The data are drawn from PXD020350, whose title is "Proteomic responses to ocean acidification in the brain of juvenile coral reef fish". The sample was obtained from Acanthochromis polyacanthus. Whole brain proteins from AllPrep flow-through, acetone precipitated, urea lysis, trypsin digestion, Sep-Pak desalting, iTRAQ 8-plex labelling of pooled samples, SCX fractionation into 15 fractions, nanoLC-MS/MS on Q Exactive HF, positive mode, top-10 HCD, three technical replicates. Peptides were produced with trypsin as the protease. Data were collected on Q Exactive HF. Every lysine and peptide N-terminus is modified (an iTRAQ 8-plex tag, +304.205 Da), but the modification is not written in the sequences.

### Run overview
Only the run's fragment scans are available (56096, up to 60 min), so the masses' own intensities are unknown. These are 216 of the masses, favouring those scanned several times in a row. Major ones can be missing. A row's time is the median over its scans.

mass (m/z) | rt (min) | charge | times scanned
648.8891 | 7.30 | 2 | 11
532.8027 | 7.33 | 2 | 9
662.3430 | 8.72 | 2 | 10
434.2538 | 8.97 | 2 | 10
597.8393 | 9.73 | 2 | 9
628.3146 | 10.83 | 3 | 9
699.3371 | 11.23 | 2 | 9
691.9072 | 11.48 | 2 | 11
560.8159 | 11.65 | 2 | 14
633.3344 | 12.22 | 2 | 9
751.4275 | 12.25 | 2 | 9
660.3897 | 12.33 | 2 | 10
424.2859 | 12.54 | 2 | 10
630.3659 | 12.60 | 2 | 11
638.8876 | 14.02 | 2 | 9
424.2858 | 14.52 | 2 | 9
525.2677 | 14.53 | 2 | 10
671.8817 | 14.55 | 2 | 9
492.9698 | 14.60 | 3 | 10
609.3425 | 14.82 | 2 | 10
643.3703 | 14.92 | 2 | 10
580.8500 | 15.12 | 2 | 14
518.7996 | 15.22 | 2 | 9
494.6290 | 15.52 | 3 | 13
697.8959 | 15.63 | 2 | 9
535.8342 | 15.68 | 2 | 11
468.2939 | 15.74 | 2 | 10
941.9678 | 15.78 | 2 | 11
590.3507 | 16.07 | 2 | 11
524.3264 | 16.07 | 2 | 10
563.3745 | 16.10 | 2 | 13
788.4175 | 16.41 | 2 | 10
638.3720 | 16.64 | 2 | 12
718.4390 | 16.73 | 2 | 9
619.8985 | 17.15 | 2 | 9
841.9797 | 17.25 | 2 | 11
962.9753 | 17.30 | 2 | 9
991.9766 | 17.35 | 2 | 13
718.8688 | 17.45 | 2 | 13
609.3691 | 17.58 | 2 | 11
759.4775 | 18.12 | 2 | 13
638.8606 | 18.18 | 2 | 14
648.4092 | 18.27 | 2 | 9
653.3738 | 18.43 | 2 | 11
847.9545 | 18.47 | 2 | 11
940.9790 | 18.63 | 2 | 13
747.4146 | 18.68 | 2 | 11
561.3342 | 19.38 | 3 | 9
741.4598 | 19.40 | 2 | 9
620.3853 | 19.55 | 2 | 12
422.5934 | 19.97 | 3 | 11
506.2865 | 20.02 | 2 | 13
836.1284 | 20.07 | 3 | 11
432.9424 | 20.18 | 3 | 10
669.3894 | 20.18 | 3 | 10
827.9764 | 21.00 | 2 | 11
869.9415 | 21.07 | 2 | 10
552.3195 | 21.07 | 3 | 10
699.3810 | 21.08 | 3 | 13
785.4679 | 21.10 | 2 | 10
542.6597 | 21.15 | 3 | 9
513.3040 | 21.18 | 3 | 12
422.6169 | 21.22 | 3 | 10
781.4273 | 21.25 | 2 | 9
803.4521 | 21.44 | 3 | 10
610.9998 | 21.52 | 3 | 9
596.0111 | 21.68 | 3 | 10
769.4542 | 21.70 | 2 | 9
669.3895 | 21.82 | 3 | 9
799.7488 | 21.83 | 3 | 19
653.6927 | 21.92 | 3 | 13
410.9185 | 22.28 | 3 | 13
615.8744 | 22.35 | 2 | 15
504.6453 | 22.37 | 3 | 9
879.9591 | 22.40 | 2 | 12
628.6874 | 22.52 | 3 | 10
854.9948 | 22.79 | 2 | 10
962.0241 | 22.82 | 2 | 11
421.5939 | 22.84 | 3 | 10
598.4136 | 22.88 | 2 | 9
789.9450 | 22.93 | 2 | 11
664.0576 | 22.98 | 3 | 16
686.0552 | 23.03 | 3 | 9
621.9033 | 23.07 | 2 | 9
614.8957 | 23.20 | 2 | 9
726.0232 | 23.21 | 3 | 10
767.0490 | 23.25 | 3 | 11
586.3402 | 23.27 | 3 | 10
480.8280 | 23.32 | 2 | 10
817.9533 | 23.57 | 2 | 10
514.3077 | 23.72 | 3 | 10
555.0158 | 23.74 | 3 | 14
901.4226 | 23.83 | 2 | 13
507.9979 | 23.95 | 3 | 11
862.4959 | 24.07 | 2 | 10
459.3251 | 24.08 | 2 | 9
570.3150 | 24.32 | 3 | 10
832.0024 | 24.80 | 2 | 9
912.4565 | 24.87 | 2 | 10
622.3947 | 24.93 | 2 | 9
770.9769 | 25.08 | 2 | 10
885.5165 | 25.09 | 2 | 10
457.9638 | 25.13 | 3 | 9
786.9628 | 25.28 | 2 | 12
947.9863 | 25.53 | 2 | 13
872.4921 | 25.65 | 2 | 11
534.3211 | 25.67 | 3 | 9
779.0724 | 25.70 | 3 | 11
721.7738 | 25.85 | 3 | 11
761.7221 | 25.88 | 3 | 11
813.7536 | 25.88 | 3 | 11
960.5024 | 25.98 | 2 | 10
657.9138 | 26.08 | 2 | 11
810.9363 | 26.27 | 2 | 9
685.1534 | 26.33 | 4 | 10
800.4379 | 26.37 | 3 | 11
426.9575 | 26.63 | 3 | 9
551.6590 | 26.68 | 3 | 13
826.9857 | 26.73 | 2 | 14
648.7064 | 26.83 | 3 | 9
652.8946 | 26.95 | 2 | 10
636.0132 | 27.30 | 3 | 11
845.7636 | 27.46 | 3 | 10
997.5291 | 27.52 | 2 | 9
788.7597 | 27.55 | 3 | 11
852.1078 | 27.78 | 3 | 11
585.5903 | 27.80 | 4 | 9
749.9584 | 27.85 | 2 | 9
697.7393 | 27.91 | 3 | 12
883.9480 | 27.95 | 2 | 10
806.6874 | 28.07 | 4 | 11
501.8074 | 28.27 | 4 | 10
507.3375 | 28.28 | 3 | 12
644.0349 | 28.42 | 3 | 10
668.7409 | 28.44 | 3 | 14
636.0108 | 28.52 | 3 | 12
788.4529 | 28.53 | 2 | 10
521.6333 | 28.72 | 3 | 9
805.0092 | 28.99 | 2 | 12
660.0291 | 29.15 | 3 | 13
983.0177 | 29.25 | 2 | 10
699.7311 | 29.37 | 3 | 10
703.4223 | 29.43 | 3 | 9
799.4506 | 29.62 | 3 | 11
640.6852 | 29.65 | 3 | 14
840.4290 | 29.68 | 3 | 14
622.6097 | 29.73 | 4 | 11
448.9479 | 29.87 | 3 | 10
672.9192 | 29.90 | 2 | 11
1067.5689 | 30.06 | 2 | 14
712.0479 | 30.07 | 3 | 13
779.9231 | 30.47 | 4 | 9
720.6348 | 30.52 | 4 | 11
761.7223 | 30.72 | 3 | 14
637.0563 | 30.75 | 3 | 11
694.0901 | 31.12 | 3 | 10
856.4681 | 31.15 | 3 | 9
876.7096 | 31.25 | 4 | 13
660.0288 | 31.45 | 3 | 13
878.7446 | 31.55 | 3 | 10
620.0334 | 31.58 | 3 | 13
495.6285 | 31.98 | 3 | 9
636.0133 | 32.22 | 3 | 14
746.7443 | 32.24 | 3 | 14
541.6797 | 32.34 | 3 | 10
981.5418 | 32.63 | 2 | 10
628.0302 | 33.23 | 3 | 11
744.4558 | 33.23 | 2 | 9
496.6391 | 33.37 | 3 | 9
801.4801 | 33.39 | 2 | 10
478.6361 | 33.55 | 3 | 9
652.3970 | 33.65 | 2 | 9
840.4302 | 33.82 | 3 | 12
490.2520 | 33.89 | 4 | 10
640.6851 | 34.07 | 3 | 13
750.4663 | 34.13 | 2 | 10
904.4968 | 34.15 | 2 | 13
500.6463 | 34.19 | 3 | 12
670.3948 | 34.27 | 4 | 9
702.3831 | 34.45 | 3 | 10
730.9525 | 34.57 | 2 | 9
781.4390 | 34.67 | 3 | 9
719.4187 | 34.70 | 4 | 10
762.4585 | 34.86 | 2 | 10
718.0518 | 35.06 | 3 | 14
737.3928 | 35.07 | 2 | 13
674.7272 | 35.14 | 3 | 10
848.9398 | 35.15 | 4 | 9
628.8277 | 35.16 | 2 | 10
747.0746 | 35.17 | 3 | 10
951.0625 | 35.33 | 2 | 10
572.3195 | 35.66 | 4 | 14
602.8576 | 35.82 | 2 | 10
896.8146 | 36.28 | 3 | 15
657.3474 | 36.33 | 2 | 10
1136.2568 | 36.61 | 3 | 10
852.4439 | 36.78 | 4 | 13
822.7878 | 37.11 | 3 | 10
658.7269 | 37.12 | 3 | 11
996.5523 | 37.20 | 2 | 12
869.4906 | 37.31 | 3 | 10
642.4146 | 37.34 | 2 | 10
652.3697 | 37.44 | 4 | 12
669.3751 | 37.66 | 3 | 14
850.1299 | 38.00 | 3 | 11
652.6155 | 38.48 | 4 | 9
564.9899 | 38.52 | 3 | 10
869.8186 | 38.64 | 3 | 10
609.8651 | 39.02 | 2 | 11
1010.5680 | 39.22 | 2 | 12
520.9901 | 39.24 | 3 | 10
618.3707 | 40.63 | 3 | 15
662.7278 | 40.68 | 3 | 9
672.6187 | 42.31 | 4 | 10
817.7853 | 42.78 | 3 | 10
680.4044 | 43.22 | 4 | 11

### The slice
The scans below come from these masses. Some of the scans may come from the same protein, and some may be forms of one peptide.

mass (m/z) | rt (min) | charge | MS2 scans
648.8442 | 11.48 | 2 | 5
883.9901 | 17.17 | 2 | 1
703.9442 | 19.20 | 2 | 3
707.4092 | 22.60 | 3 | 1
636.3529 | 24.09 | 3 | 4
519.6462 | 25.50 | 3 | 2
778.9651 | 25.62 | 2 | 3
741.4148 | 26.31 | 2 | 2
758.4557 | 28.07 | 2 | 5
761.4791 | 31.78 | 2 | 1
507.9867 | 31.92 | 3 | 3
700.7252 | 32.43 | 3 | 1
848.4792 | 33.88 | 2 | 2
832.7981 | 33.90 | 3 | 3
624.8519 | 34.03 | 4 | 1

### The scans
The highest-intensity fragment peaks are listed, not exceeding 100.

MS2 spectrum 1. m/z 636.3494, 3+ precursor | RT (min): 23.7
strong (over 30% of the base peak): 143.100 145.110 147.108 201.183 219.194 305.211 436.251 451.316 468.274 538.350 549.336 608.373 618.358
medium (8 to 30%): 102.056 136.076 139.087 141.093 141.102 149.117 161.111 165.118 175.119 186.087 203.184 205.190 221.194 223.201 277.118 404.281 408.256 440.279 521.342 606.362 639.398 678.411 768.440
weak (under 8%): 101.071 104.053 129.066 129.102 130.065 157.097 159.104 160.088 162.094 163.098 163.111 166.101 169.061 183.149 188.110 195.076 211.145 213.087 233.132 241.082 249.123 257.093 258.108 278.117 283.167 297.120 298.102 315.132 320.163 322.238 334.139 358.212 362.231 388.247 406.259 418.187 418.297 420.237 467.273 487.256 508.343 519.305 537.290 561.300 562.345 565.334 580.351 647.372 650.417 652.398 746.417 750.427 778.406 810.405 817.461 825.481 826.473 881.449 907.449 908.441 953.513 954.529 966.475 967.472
Best hit: YPIFEGQETSK
Confidence: 99%
Protein: Glycine--tRNA ligase (A0A3Q1GP25)
Assignments:
y1: 451.316
y2: 538.350
y3: 639.398
y4: 768.440
y6: 953.513
b1: 468.274
b2: 565.334
b3: 678.411
b4: 825.481
b5: 954.529
y4-18: 750.427
a1: 440.279
a3: 650.417
int. EGQ-18: 297.120
int. EGQ: 315.132
int. FEG: 334.139
int. PIF: 358.212
int. PIFE: 487.256
Q immonium: 101.071
E immonium: 102.056
Y immonium: 136.076
whole tag: 305.211

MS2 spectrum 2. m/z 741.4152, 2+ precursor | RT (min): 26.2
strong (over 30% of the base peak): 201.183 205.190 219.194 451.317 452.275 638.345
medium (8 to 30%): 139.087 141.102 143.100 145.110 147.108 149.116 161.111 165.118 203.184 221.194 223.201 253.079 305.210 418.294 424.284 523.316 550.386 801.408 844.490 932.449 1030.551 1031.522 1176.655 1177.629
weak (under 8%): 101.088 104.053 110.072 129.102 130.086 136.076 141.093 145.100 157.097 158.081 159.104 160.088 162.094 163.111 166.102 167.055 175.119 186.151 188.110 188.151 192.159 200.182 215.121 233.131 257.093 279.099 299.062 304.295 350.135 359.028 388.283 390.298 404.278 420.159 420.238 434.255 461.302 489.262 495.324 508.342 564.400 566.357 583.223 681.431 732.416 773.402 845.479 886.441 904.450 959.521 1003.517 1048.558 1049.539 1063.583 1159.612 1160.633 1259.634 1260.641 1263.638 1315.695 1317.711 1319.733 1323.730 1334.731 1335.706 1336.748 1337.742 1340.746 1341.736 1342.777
Best hit: FADYMVK
Confidence: 99%
Protein: Glycine--tRNA ligase (A0A3Q1GP25)
Assignments:
y1: 451.317
y2: 550.386
y3: 681.431
y4: 844.490
y5: 959.521
y6: 1030.551
b1: 452.275
b2: 523.316
b3: 638.345
b4: 801.408
b5: 932.449
b6: 1031.522
a1: 424.284
a2: 495.324
a5: 904.450
a6: 1003.517
precursor-18^2: 732.416
int. ADY: 350.135
M immonium: 104.053
Y immonium: 136.076
whole tag: 305.210

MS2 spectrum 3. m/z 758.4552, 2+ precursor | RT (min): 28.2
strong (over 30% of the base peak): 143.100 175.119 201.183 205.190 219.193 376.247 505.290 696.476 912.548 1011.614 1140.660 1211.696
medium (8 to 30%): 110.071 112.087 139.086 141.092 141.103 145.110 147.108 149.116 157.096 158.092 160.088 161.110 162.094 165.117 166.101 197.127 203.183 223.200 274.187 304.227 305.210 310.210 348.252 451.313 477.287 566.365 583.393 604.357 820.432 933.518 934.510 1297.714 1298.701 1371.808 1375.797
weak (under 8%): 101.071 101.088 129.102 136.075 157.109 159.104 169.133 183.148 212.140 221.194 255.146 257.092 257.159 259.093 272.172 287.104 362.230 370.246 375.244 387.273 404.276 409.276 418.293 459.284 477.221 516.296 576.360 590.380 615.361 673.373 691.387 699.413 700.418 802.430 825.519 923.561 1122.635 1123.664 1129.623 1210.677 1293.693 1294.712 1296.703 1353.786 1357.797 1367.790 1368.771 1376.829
Best hit: AEVSELPVIVR
Confidence: 99%
Protein: Glycine--tRNA ligase (A0A3Q1GP25)
Assignments:
y1: 175.119
y2: 274.187
y3: 387.273
y5: 583.393
y6: 696.476
y7: 825.519
y8: 912.548
y9: 1011.614
y10: 1140.660
b1: 376.247
b2: 505.290
b3: 604.357
b4: 691.387
b5: 820.432
b6: 933.518
b8: 1129.623
y1-18: 157.109
y1-17: 158.092
y2-17: 257.159
y3-17: 370.246
y5-17: 566.365
y10-18: 1122.635
b4-18: 673.373
b5-18: 802.430
a1: 348.252
a3: 576.360
int. LPV: 310.210
R-17 immonium: 112.087
whole tag: 305.210

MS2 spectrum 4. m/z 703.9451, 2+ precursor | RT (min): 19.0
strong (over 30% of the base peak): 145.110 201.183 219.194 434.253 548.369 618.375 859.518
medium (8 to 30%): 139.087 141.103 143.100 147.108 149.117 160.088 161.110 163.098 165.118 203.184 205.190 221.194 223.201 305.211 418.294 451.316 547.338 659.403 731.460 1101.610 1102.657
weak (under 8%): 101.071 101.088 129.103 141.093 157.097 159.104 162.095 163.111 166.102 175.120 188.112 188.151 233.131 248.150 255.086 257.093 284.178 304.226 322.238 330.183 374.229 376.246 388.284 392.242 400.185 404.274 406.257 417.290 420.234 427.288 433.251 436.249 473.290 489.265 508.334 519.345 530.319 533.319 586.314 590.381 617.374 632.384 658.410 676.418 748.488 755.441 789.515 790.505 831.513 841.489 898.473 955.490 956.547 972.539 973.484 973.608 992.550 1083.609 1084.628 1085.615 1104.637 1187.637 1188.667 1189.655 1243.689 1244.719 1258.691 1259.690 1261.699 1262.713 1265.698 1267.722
Best hit: ELALQPK
Confidence: 99%
Protein: Glycine--tRNA ligase (A0A3Q1GP25)
Assignments:
y1: 451.316
y2: 548.369
y4: 789.515
b1: 434.253
b2: 547.338
b3: 618.375
b4: 731.460
b5: 859.518
y3-17: 659.403
a1: 406.257
a2: 519.345
a3: 590.381
Q immonium: 101.071
whole tag: 305.211

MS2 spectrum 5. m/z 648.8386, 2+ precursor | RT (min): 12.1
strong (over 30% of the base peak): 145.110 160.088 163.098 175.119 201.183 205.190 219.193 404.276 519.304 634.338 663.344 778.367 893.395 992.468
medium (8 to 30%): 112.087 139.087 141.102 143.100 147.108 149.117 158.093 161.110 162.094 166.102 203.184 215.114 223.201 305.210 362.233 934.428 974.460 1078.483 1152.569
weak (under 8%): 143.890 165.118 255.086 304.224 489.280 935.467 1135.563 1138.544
Best hit: VDDSSGSIGR
Confidence: 99%
Protein: Glycine--tRNA ligase (A0A3Q1GP25)
Assignments:
y1: 175.119
y5: 489.280
y7: 663.344
y8: 778.367
y9: 893.395
b1: 404.276
b2: 519.304
b3: 634.338
y1-17: 158.093
y2-17: 215.114
b7-18: 934.428
R-17 immonium: 112.087
whole tag: 305.210

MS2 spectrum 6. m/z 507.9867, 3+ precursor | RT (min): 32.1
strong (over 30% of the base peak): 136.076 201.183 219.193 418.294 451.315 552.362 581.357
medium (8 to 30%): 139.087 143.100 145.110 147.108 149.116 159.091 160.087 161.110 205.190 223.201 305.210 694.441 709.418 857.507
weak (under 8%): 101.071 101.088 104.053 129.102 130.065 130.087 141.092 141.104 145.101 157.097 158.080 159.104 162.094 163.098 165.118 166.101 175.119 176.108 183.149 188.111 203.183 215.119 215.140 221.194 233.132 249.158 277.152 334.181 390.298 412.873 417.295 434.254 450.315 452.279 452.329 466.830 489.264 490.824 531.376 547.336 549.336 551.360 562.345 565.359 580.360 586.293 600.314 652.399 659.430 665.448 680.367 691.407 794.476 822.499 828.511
Best hit: IYLYLTK
Confidence: 99%
Protein: Glycine--tRNA ligase (A0A3Q1GP25)
Assignments:
y1: 451.315
y2: 552.362
y3: 665.448
y4: 828.511
b1: 418.294
b2: 581.357
b3: 694.441
b4: 857.507
a1: 390.298
int. YL-28: 249.158
int. YL: 277.152
Y immonium: 136.076
whole tag: 305.210

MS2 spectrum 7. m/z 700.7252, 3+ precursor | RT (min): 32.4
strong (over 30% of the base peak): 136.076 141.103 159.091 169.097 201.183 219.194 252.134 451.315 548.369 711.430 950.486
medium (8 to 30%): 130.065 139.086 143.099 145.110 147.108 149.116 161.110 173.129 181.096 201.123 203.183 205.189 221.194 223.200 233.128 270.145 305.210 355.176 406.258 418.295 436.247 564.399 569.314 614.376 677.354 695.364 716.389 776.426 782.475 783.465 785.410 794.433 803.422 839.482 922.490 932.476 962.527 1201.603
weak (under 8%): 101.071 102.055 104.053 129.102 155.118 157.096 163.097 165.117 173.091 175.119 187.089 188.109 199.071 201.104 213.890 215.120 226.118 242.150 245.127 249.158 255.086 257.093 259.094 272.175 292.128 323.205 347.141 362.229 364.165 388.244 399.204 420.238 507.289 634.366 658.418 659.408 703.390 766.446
Best hit: TYFSFPATVAPYK
Confidence: 99%
Protein: Glycine--tRNA ligase (A0A3Q1GP25)
Assignments:
y1: 451.315
y2: 614.376
y3: 711.430
y4: 782.475
b1: 406.258
b3: 716.389
b4: 803.422
b5: 950.486
b4-18: 785.410
b5-18: 932.476
b8-18: 1201.603
a5: 922.490
int. PAT-18: 252.134
int. PAT: 270.145
Y immonium: 136.076
whole tag: 305.210

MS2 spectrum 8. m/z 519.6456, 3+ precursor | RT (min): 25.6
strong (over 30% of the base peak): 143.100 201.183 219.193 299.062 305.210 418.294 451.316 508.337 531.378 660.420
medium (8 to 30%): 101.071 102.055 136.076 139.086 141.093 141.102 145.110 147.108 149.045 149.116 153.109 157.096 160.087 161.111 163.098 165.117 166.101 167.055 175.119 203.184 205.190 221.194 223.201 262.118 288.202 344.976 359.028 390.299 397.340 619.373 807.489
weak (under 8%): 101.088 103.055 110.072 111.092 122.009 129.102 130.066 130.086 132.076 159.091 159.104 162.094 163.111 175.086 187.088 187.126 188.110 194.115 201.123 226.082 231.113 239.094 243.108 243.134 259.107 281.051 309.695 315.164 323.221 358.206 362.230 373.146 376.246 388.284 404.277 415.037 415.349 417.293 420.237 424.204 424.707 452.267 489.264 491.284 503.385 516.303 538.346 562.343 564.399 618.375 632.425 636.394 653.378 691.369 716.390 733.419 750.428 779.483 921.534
Best hit: LLEFNQGK
Confidence: 99%
Protein: Glycine--tRNA ligase (A0A3Q1GP25)
Assignments:
y1: 451.316
y2: 508.337
y3: 636.394
b1: 418.294
b2: 531.378
b3: 660.420
b4: 807.489
b5: 921.534
y3-17: 619.373
a1: 390.299
a2: 503.385
a3: 632.425
Q immonium: 101.071
E immonium: 102.055
whole tag: 305.210

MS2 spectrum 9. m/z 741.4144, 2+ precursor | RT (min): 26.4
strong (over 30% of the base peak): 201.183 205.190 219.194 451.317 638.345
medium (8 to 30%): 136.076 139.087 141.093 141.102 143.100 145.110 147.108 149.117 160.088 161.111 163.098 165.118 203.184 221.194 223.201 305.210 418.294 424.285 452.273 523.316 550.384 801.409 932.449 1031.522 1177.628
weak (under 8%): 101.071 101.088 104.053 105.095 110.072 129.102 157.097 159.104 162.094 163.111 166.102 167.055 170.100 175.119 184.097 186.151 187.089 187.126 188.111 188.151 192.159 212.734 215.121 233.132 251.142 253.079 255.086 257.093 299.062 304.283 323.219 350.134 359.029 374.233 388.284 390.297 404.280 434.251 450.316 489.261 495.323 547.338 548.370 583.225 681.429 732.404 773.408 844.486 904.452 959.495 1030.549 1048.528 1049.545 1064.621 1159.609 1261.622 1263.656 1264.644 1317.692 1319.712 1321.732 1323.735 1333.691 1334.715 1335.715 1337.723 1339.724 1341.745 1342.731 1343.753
Same precursor as scan 2 and at about the same time. Shared peaks include that scan's b4, b5, b6, y1, y2, y3, y4 and y6.
Best hit: FADYMVK
Confidence: 99%
Protein: Glycine--tRNA ligase (A0A3Q1GP25)
Assignments:
y1: 451.317
y2: 550.384
y3: 681.429
y4: 844.486
y6: 1030.549
b1: 452.273
b2: 523.316
b3: 638.345
b4: 801.409
b5: 932.449
b6: 1031.522
a1: 424.285
a2: 495.323
a4: 773.408
a5: 904.452
precursor-18^2: 732.404
int. ADY: 350.134
M immonium: 104.053
Y immonium: 136.076
whole tag: 305.210

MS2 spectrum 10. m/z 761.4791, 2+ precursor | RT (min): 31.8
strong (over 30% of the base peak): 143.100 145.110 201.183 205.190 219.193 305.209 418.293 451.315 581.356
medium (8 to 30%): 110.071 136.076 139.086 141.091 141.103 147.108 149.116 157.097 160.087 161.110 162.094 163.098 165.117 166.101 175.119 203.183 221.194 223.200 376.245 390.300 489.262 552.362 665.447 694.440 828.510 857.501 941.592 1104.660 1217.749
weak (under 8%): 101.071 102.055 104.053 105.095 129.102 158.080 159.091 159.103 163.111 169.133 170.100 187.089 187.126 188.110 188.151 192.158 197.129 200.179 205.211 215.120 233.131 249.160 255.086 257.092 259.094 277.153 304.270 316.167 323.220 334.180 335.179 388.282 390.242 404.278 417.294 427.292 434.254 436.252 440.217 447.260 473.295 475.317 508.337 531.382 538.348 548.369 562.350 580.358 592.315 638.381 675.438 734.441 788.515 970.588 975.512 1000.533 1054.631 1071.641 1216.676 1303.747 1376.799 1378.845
Same neutral mass as scan 6, in a different charge state and at about the same time. The peaks in common include scan 6's b1, b2, b3, b4, y1, y2, y3 and y4.
Best hit: IYLYLTK
Confidence: 99%
Protein: Glycine--tRNA ligase (A0A3Q1GP25)
Assignments:
y1: 451.315
y2: 552.362
y3: 665.447
y4: 828.510
y5: 941.592
y6: 1104.660
b1: 418.293
b2: 581.356
b3: 694.440
b4: 857.501
b5: 970.588
b6: 1071.641
a1: 390.300
int. YLY: 440.217
Y immonium: 136.076
whole tag: 305.209

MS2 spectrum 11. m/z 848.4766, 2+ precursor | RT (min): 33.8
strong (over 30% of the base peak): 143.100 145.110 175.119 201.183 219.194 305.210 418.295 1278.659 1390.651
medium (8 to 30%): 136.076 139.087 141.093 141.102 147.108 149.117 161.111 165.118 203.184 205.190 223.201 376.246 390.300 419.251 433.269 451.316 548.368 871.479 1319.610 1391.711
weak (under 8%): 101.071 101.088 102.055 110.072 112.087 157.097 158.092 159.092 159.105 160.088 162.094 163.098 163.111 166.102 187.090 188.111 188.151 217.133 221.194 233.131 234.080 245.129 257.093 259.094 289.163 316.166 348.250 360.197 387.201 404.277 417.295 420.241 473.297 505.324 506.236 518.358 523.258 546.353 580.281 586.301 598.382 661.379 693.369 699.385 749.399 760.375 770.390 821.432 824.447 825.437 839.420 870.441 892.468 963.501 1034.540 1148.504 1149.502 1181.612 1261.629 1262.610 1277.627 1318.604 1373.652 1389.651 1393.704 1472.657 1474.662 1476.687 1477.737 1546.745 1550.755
Best hit: LPFAAAQIGNSFR
Confidence: 99%
Protein: Glycine--tRNA ligase (A0A3Q1GP25)
Assignments:
y1: 175.119
y4: 523.258
y5: 580.281
y6: 693.369
y7: 821.432
y8: 892.468
y9: 963.501
y10: 1034.540
y11: 1181.612
y12: 1278.659
b1: 418.295
y1-17: 158.092
y4-17: 506.236
y12-17: 1261.629
a1: 390.300
int. PFA: 316.166
int. PFAA: 387.201
int. PFAAAQ: 586.301
Q immonium: 101.071
R-17 immonium: 112.087

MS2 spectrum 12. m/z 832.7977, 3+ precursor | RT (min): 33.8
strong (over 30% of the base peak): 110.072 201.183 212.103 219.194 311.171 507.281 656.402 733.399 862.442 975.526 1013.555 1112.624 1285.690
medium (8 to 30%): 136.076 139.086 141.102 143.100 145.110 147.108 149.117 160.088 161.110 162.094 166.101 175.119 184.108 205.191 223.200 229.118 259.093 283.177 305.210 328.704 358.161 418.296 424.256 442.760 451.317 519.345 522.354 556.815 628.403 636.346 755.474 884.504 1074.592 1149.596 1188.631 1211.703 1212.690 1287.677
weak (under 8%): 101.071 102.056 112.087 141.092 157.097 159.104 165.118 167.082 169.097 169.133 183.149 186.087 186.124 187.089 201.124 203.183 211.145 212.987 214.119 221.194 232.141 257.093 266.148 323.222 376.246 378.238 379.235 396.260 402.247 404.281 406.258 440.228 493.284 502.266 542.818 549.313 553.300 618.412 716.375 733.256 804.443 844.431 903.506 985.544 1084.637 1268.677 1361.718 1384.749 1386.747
Best hit: TLHVEEVVPNVIEPSFGIGR
Confidence: 99%
Protein: Glycine--tRNA ligase (A0A3Q1GP25)
Assignments:
y1: 175.119
y2: 232.141
y4: 402.247
y5: 549.313
y6: 636.346
y7: 733.399
y8: 862.442
y9: 975.526
y10: 1074.592
y11: 1188.631
y12: 1285.690
y13: 1384.749
b1: 406.258
b2: 519.345
b3: 656.402
b3^2: 328.704
b4: 755.474
b4^2: 378.238
b5: 884.504
b5^2: 442.760
b6: 1013.555
b6^2: 507.281
b7: 1112.624
b7^2: 556.815
b8: 1211.703
y7-17: 716.375
y8-18: 844.431
a3: 628.403
int. PN-28: 184.108
int. NV-28: 186.124
int. VE-28: 201.124
int. PN: 212.103
int. NV: 214.119
int. VE: 229.118
int. EE: 259.093
int. VPN: 311.171
int. VEE: 358.161
int. PNVI: 424.256
int. PSFGI: 502.266
int. PNVIE: 553.300
E immonium: 102.056
H immonium: 110.072
R-17 immonium: 112.087
whole tag: 305.210

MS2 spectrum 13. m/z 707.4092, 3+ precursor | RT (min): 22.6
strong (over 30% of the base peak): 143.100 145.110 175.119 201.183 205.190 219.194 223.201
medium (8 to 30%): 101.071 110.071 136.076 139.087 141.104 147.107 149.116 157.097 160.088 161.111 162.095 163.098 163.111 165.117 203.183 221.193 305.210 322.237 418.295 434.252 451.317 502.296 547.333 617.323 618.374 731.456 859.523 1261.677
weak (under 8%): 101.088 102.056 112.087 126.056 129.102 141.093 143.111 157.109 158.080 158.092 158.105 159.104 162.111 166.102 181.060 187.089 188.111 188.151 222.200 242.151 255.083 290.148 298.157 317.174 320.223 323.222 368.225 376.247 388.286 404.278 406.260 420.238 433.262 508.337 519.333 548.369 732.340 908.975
Compared with scan 4, this peptide measures about 713.33 Da heavier. Recurring here: scan 4's b1, b2, b3, b4 and b5.
Best hit: ELALQPKDDIVDR
Confidence: 99%
Protein: Glycine--tRNA ligase (A0A3Q1GP25)
Assignments:
y1: 175.119
y2: 290.148
y4: 502.296
y5: 617.323
y6: 732.340
b1: 434.252
b2: 547.333
b3: 618.374
b4: 731.456
b5: 859.523
y1-18: 157.109
y1-17: 158.092
a1: 406.260
Q immonium: 101.071
E immonium: 102.056
R-17 immonium: 112.087
whole tag: 305.210

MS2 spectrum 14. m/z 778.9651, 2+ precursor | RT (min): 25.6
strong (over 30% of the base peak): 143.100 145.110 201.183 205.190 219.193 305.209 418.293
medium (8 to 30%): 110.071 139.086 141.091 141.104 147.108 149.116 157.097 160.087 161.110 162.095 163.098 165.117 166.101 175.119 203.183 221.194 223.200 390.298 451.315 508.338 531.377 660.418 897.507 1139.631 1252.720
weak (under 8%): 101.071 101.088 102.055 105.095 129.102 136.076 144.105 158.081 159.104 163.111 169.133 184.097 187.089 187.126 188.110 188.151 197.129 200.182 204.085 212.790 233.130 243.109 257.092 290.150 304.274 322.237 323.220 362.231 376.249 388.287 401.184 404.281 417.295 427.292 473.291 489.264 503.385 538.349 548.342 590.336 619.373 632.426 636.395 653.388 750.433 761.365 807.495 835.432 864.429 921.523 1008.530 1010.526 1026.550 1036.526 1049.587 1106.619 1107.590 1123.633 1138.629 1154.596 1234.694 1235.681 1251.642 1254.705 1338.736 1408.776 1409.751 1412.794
Same neutral mass as scan 8, at another charge and at about the same time. The peaks in common include scan 8's b1, b2, b3, b4, b5, y1, y2 and y3.
Best hit: LLEFNQGK
Confidence: 99%
Protein: Glycine--tRNA ligase (A0A3Q1GP25)
Assignments:
y1: 451.315
y2: 508.338
y3: 636.395
y4: 750.433
y5: 897.507
y6: 1026.550
y7: 1139.631
b1: 418.293
b2: 531.377
b3: 660.418
b4: 807.495
b5: 921.523
b6: 1049.587
b7: 1106.619
y3-17: 619.373
y6-18: 1008.530
a1: 390.298
a2: 503.385
a3: 632.426
Q immonium: 101.071
E immonium: 102.055
whole tag: 305.209

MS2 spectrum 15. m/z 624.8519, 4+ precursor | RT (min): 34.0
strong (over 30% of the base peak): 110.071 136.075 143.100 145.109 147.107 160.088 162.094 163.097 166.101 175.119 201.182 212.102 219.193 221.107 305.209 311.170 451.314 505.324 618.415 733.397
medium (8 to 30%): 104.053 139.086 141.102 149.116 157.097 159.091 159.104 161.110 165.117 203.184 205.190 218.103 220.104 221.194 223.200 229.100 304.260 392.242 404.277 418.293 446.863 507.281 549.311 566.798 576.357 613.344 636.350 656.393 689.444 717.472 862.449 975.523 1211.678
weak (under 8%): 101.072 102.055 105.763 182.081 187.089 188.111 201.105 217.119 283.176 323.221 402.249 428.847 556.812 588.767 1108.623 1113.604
Same neutral mass as scan 12, at another charge and at about the same time. Recurring here: that scan's b8, y1, y4, y5, y6, y7, y8 and y9.
Best hit: TLHVEEVVPNVIEPSFGIGR
Confidence: 98%
Protein: Glycine--tRNA ligase (A0A3Q1GP25)
Assignments:
y1: 175.119
y4: 402.249
y5: 549.311
y6: 636.350
y7: 733.397
y8: 862.449
y9: 975.523
b3: 656.393
b6^2: 507.281
b7^2: 556.812
b8: 1211.678
E immonium: 102.055
H immonium: 110.071
whole tag: 305.209

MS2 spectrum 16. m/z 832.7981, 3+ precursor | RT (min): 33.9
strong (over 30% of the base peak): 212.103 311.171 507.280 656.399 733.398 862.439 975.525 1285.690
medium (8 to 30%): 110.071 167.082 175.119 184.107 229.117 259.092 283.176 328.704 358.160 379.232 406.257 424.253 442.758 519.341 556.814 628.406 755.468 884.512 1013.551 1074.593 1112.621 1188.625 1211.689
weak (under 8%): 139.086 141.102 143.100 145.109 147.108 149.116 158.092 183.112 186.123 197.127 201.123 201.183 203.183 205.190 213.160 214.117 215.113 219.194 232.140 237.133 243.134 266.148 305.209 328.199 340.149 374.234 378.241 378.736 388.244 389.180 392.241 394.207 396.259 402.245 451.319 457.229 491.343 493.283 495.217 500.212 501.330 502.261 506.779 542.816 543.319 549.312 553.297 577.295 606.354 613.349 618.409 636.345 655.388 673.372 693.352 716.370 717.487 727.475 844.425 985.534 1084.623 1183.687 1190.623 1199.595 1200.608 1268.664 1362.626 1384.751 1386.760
Same precursor as scan 12 and at about the same time. The peaks in common include scan 12's y6, y7, y8, y9, y10, y11, y12 and y13.
Best hit: TLHVEEVVPNVIEPSFGIGR
Confidence: 99%
Protein: Glycine--tRNA ligase (A0A3Q1GP25)
Assignments:
y1: 175.119
y2: 232.140
y4: 402.245
y5: 549.312
y6: 636.345
y7: 733.398
y8: 862.439
y9: 975.525
y10: 1074.593
y11: 1188.625
y12: 1285.690
y13: 1384.751
b1: 406.257
b2: 519.341
b3: 656.399
b3^2: 328.704
b4: 755.468
b4^2: 378.241
b5: 884.512
b5^2: 442.758
b6: 1013.551
b6^2: 507.280
b7: 1112.621
b7^2: 556.814
b8: 1211.689
b8^2: 606.354
y1-17: 158.092
y2-17: 215.113
y3-17: 328.199
y7-17: 716.370
y8-18: 844.425
y12-17: 1268.664
b2-18: 501.330
a2: 491.343
a3: 628.406
a4: 727.475
a7: 1084.623
a8: 1183.687
int. PN-28: 184.107
int. NV-28: 186.123
int. VP: 197.127
int. VE-28: 201.123
int. PN: 212.103
int. VI: 213.160
int. NV: 214.117
int. VE: 229.117
int. HV: 237.133
int. IE: 243.134
int. EE: 259.092
int. VPN: 311.171
int. VEE-18: 340.149
int. VEE: 358.160
int. PSFG: 389.180
int. PNVI: 424.253
int. VEEV: 457.229
int. HVEE: 495.217
int. PSFGI: 502.261
int. PNVIE: 553.297
H immonium: 110.071
whole tag: 305.209

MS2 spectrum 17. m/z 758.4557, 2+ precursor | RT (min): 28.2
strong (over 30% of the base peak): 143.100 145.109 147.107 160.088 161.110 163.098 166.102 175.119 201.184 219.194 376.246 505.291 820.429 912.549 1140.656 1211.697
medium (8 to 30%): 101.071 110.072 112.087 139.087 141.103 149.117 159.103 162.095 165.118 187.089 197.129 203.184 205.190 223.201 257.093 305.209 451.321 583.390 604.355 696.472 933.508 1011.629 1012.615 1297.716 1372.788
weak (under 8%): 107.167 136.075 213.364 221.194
The same precursor as scan 3 and at about the same time. Shared peaks include scan 3's b5, b6, y1, y5, y6, y8, y9 and y10.
Best hit: AEVSELPVIVR
Confidence: 99%
Protein: Glycine--tRNA ligase (A0A3Q1GP25)
Assignments:
y1: 175.119
y5: 583.390
y6: 696.472
y8: 912.549
y9: 1011.629
y10: 1140.656
b1: 376.246
b2: 505.291
b3: 604.355
b5: 820.429
b6: 933.508
R-17 immonium: 112.087
whole tag: 305.209

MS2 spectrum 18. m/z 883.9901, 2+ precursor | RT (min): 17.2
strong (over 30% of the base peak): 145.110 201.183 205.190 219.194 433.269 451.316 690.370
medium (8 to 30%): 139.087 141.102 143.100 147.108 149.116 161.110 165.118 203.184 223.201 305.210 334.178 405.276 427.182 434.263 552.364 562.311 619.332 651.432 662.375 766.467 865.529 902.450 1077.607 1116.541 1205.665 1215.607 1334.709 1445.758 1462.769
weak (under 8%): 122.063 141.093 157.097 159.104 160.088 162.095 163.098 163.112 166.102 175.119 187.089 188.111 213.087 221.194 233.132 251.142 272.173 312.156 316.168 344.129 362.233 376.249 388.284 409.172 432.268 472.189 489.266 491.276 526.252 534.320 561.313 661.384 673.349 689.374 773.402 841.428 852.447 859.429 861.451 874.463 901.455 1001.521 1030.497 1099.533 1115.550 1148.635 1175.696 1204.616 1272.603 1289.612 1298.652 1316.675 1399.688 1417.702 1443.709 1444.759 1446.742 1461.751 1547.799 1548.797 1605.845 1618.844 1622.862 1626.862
Best hit: QEGAPDVDVTK
Confidence: 99%
Protein: Glycine--tRNA ligase (A0A3Q1GP25)
Assignments:
y1: 451.316
y2: 552.364
y3: 651.432
y4: 766.467
y5: 865.529
y7: 1077.607
y8: 1148.635
y9: 1205.665
y10: 1334.709
b1: 433.269
b2: 562.311
b3: 619.332
b4: 690.370
b6: 902.450
b7: 1001.521
b8: 1116.541
b9: 1215.607
b4-17: 673.349
b10-18: 1298.652
a1: 405.276
a2: 534.320
a4: 662.375
int. PDV: 312.156
int. PDVD: 427.182
int. PDVDV: 526.252
whole tag: 305.210

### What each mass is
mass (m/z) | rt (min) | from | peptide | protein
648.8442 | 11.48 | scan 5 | VDDSSGSIGR | Glycine--tRNA ligase (A0A3Q1GP25)
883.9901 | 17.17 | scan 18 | QEGAPDVDVTK | Glycine--tRNA ligase (A0A3Q1GP25)
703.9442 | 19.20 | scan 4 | ELALQPK | Glycine--tRNA ligase (A0A3Q1GP25)
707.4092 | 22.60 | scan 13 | ELALQPKDDIVDR | Glycine--tRNA ligase (A0A3Q1GP25)
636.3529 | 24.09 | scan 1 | YPIFEGQETSK | Glycine--tRNA ligase (A0A3Q1GP25)
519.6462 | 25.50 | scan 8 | LLEFNQGK | Glycine--tRNA ligase (A0A3Q1GP25)
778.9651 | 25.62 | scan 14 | LLEFNQGK | Glycine--tRNA ligase (A0A3Q1GP25)
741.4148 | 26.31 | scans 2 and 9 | FADYMVK | Glycine--tRNA ligase (A0A3Q1GP25)
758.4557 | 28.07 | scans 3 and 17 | AEVSELPVIVR | Glycine--tRNA ligase (A0A3Q1GP25)
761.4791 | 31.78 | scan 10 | IYLYLTK | Glycine--tRNA ligase (A0A3Q1GP25)
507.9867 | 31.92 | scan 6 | IYLYLTK | Glycine--tRNA ligase (A0A3Q1GP25)
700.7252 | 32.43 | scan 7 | TYFSFPATVAPYK | Glycine--tRNA ligase (A0A3Q1GP25)
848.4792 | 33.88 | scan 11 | LPFAAAQIGNSFR | Glycine--tRNA ligase (A0A3Q1GP25)
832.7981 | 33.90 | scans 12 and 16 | TLHVEEVVPNVIEPSFGIGR | Glycine--tRNA ligase (A0A3Q1GP25)
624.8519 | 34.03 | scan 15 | TLHVEEVVPNVIEPSFGIGR | Glycine--tRNA ligase (A0A3Q1GP25)

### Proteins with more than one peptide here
- Scans 1, 2, 3, 4, 5, 6, 7, 8, 9, 10, 11, 12, 13, 14, 15, 16, 17 and 18: 12 peptides of Glycine--tRNA ligase (A0A3Q1GP25). These scans cover residues 93-103, 119-131, 208-214, 321-341, 423-429, 574-593, 613-625, 657-666, 707-717 and 733-743 of its 749 residues.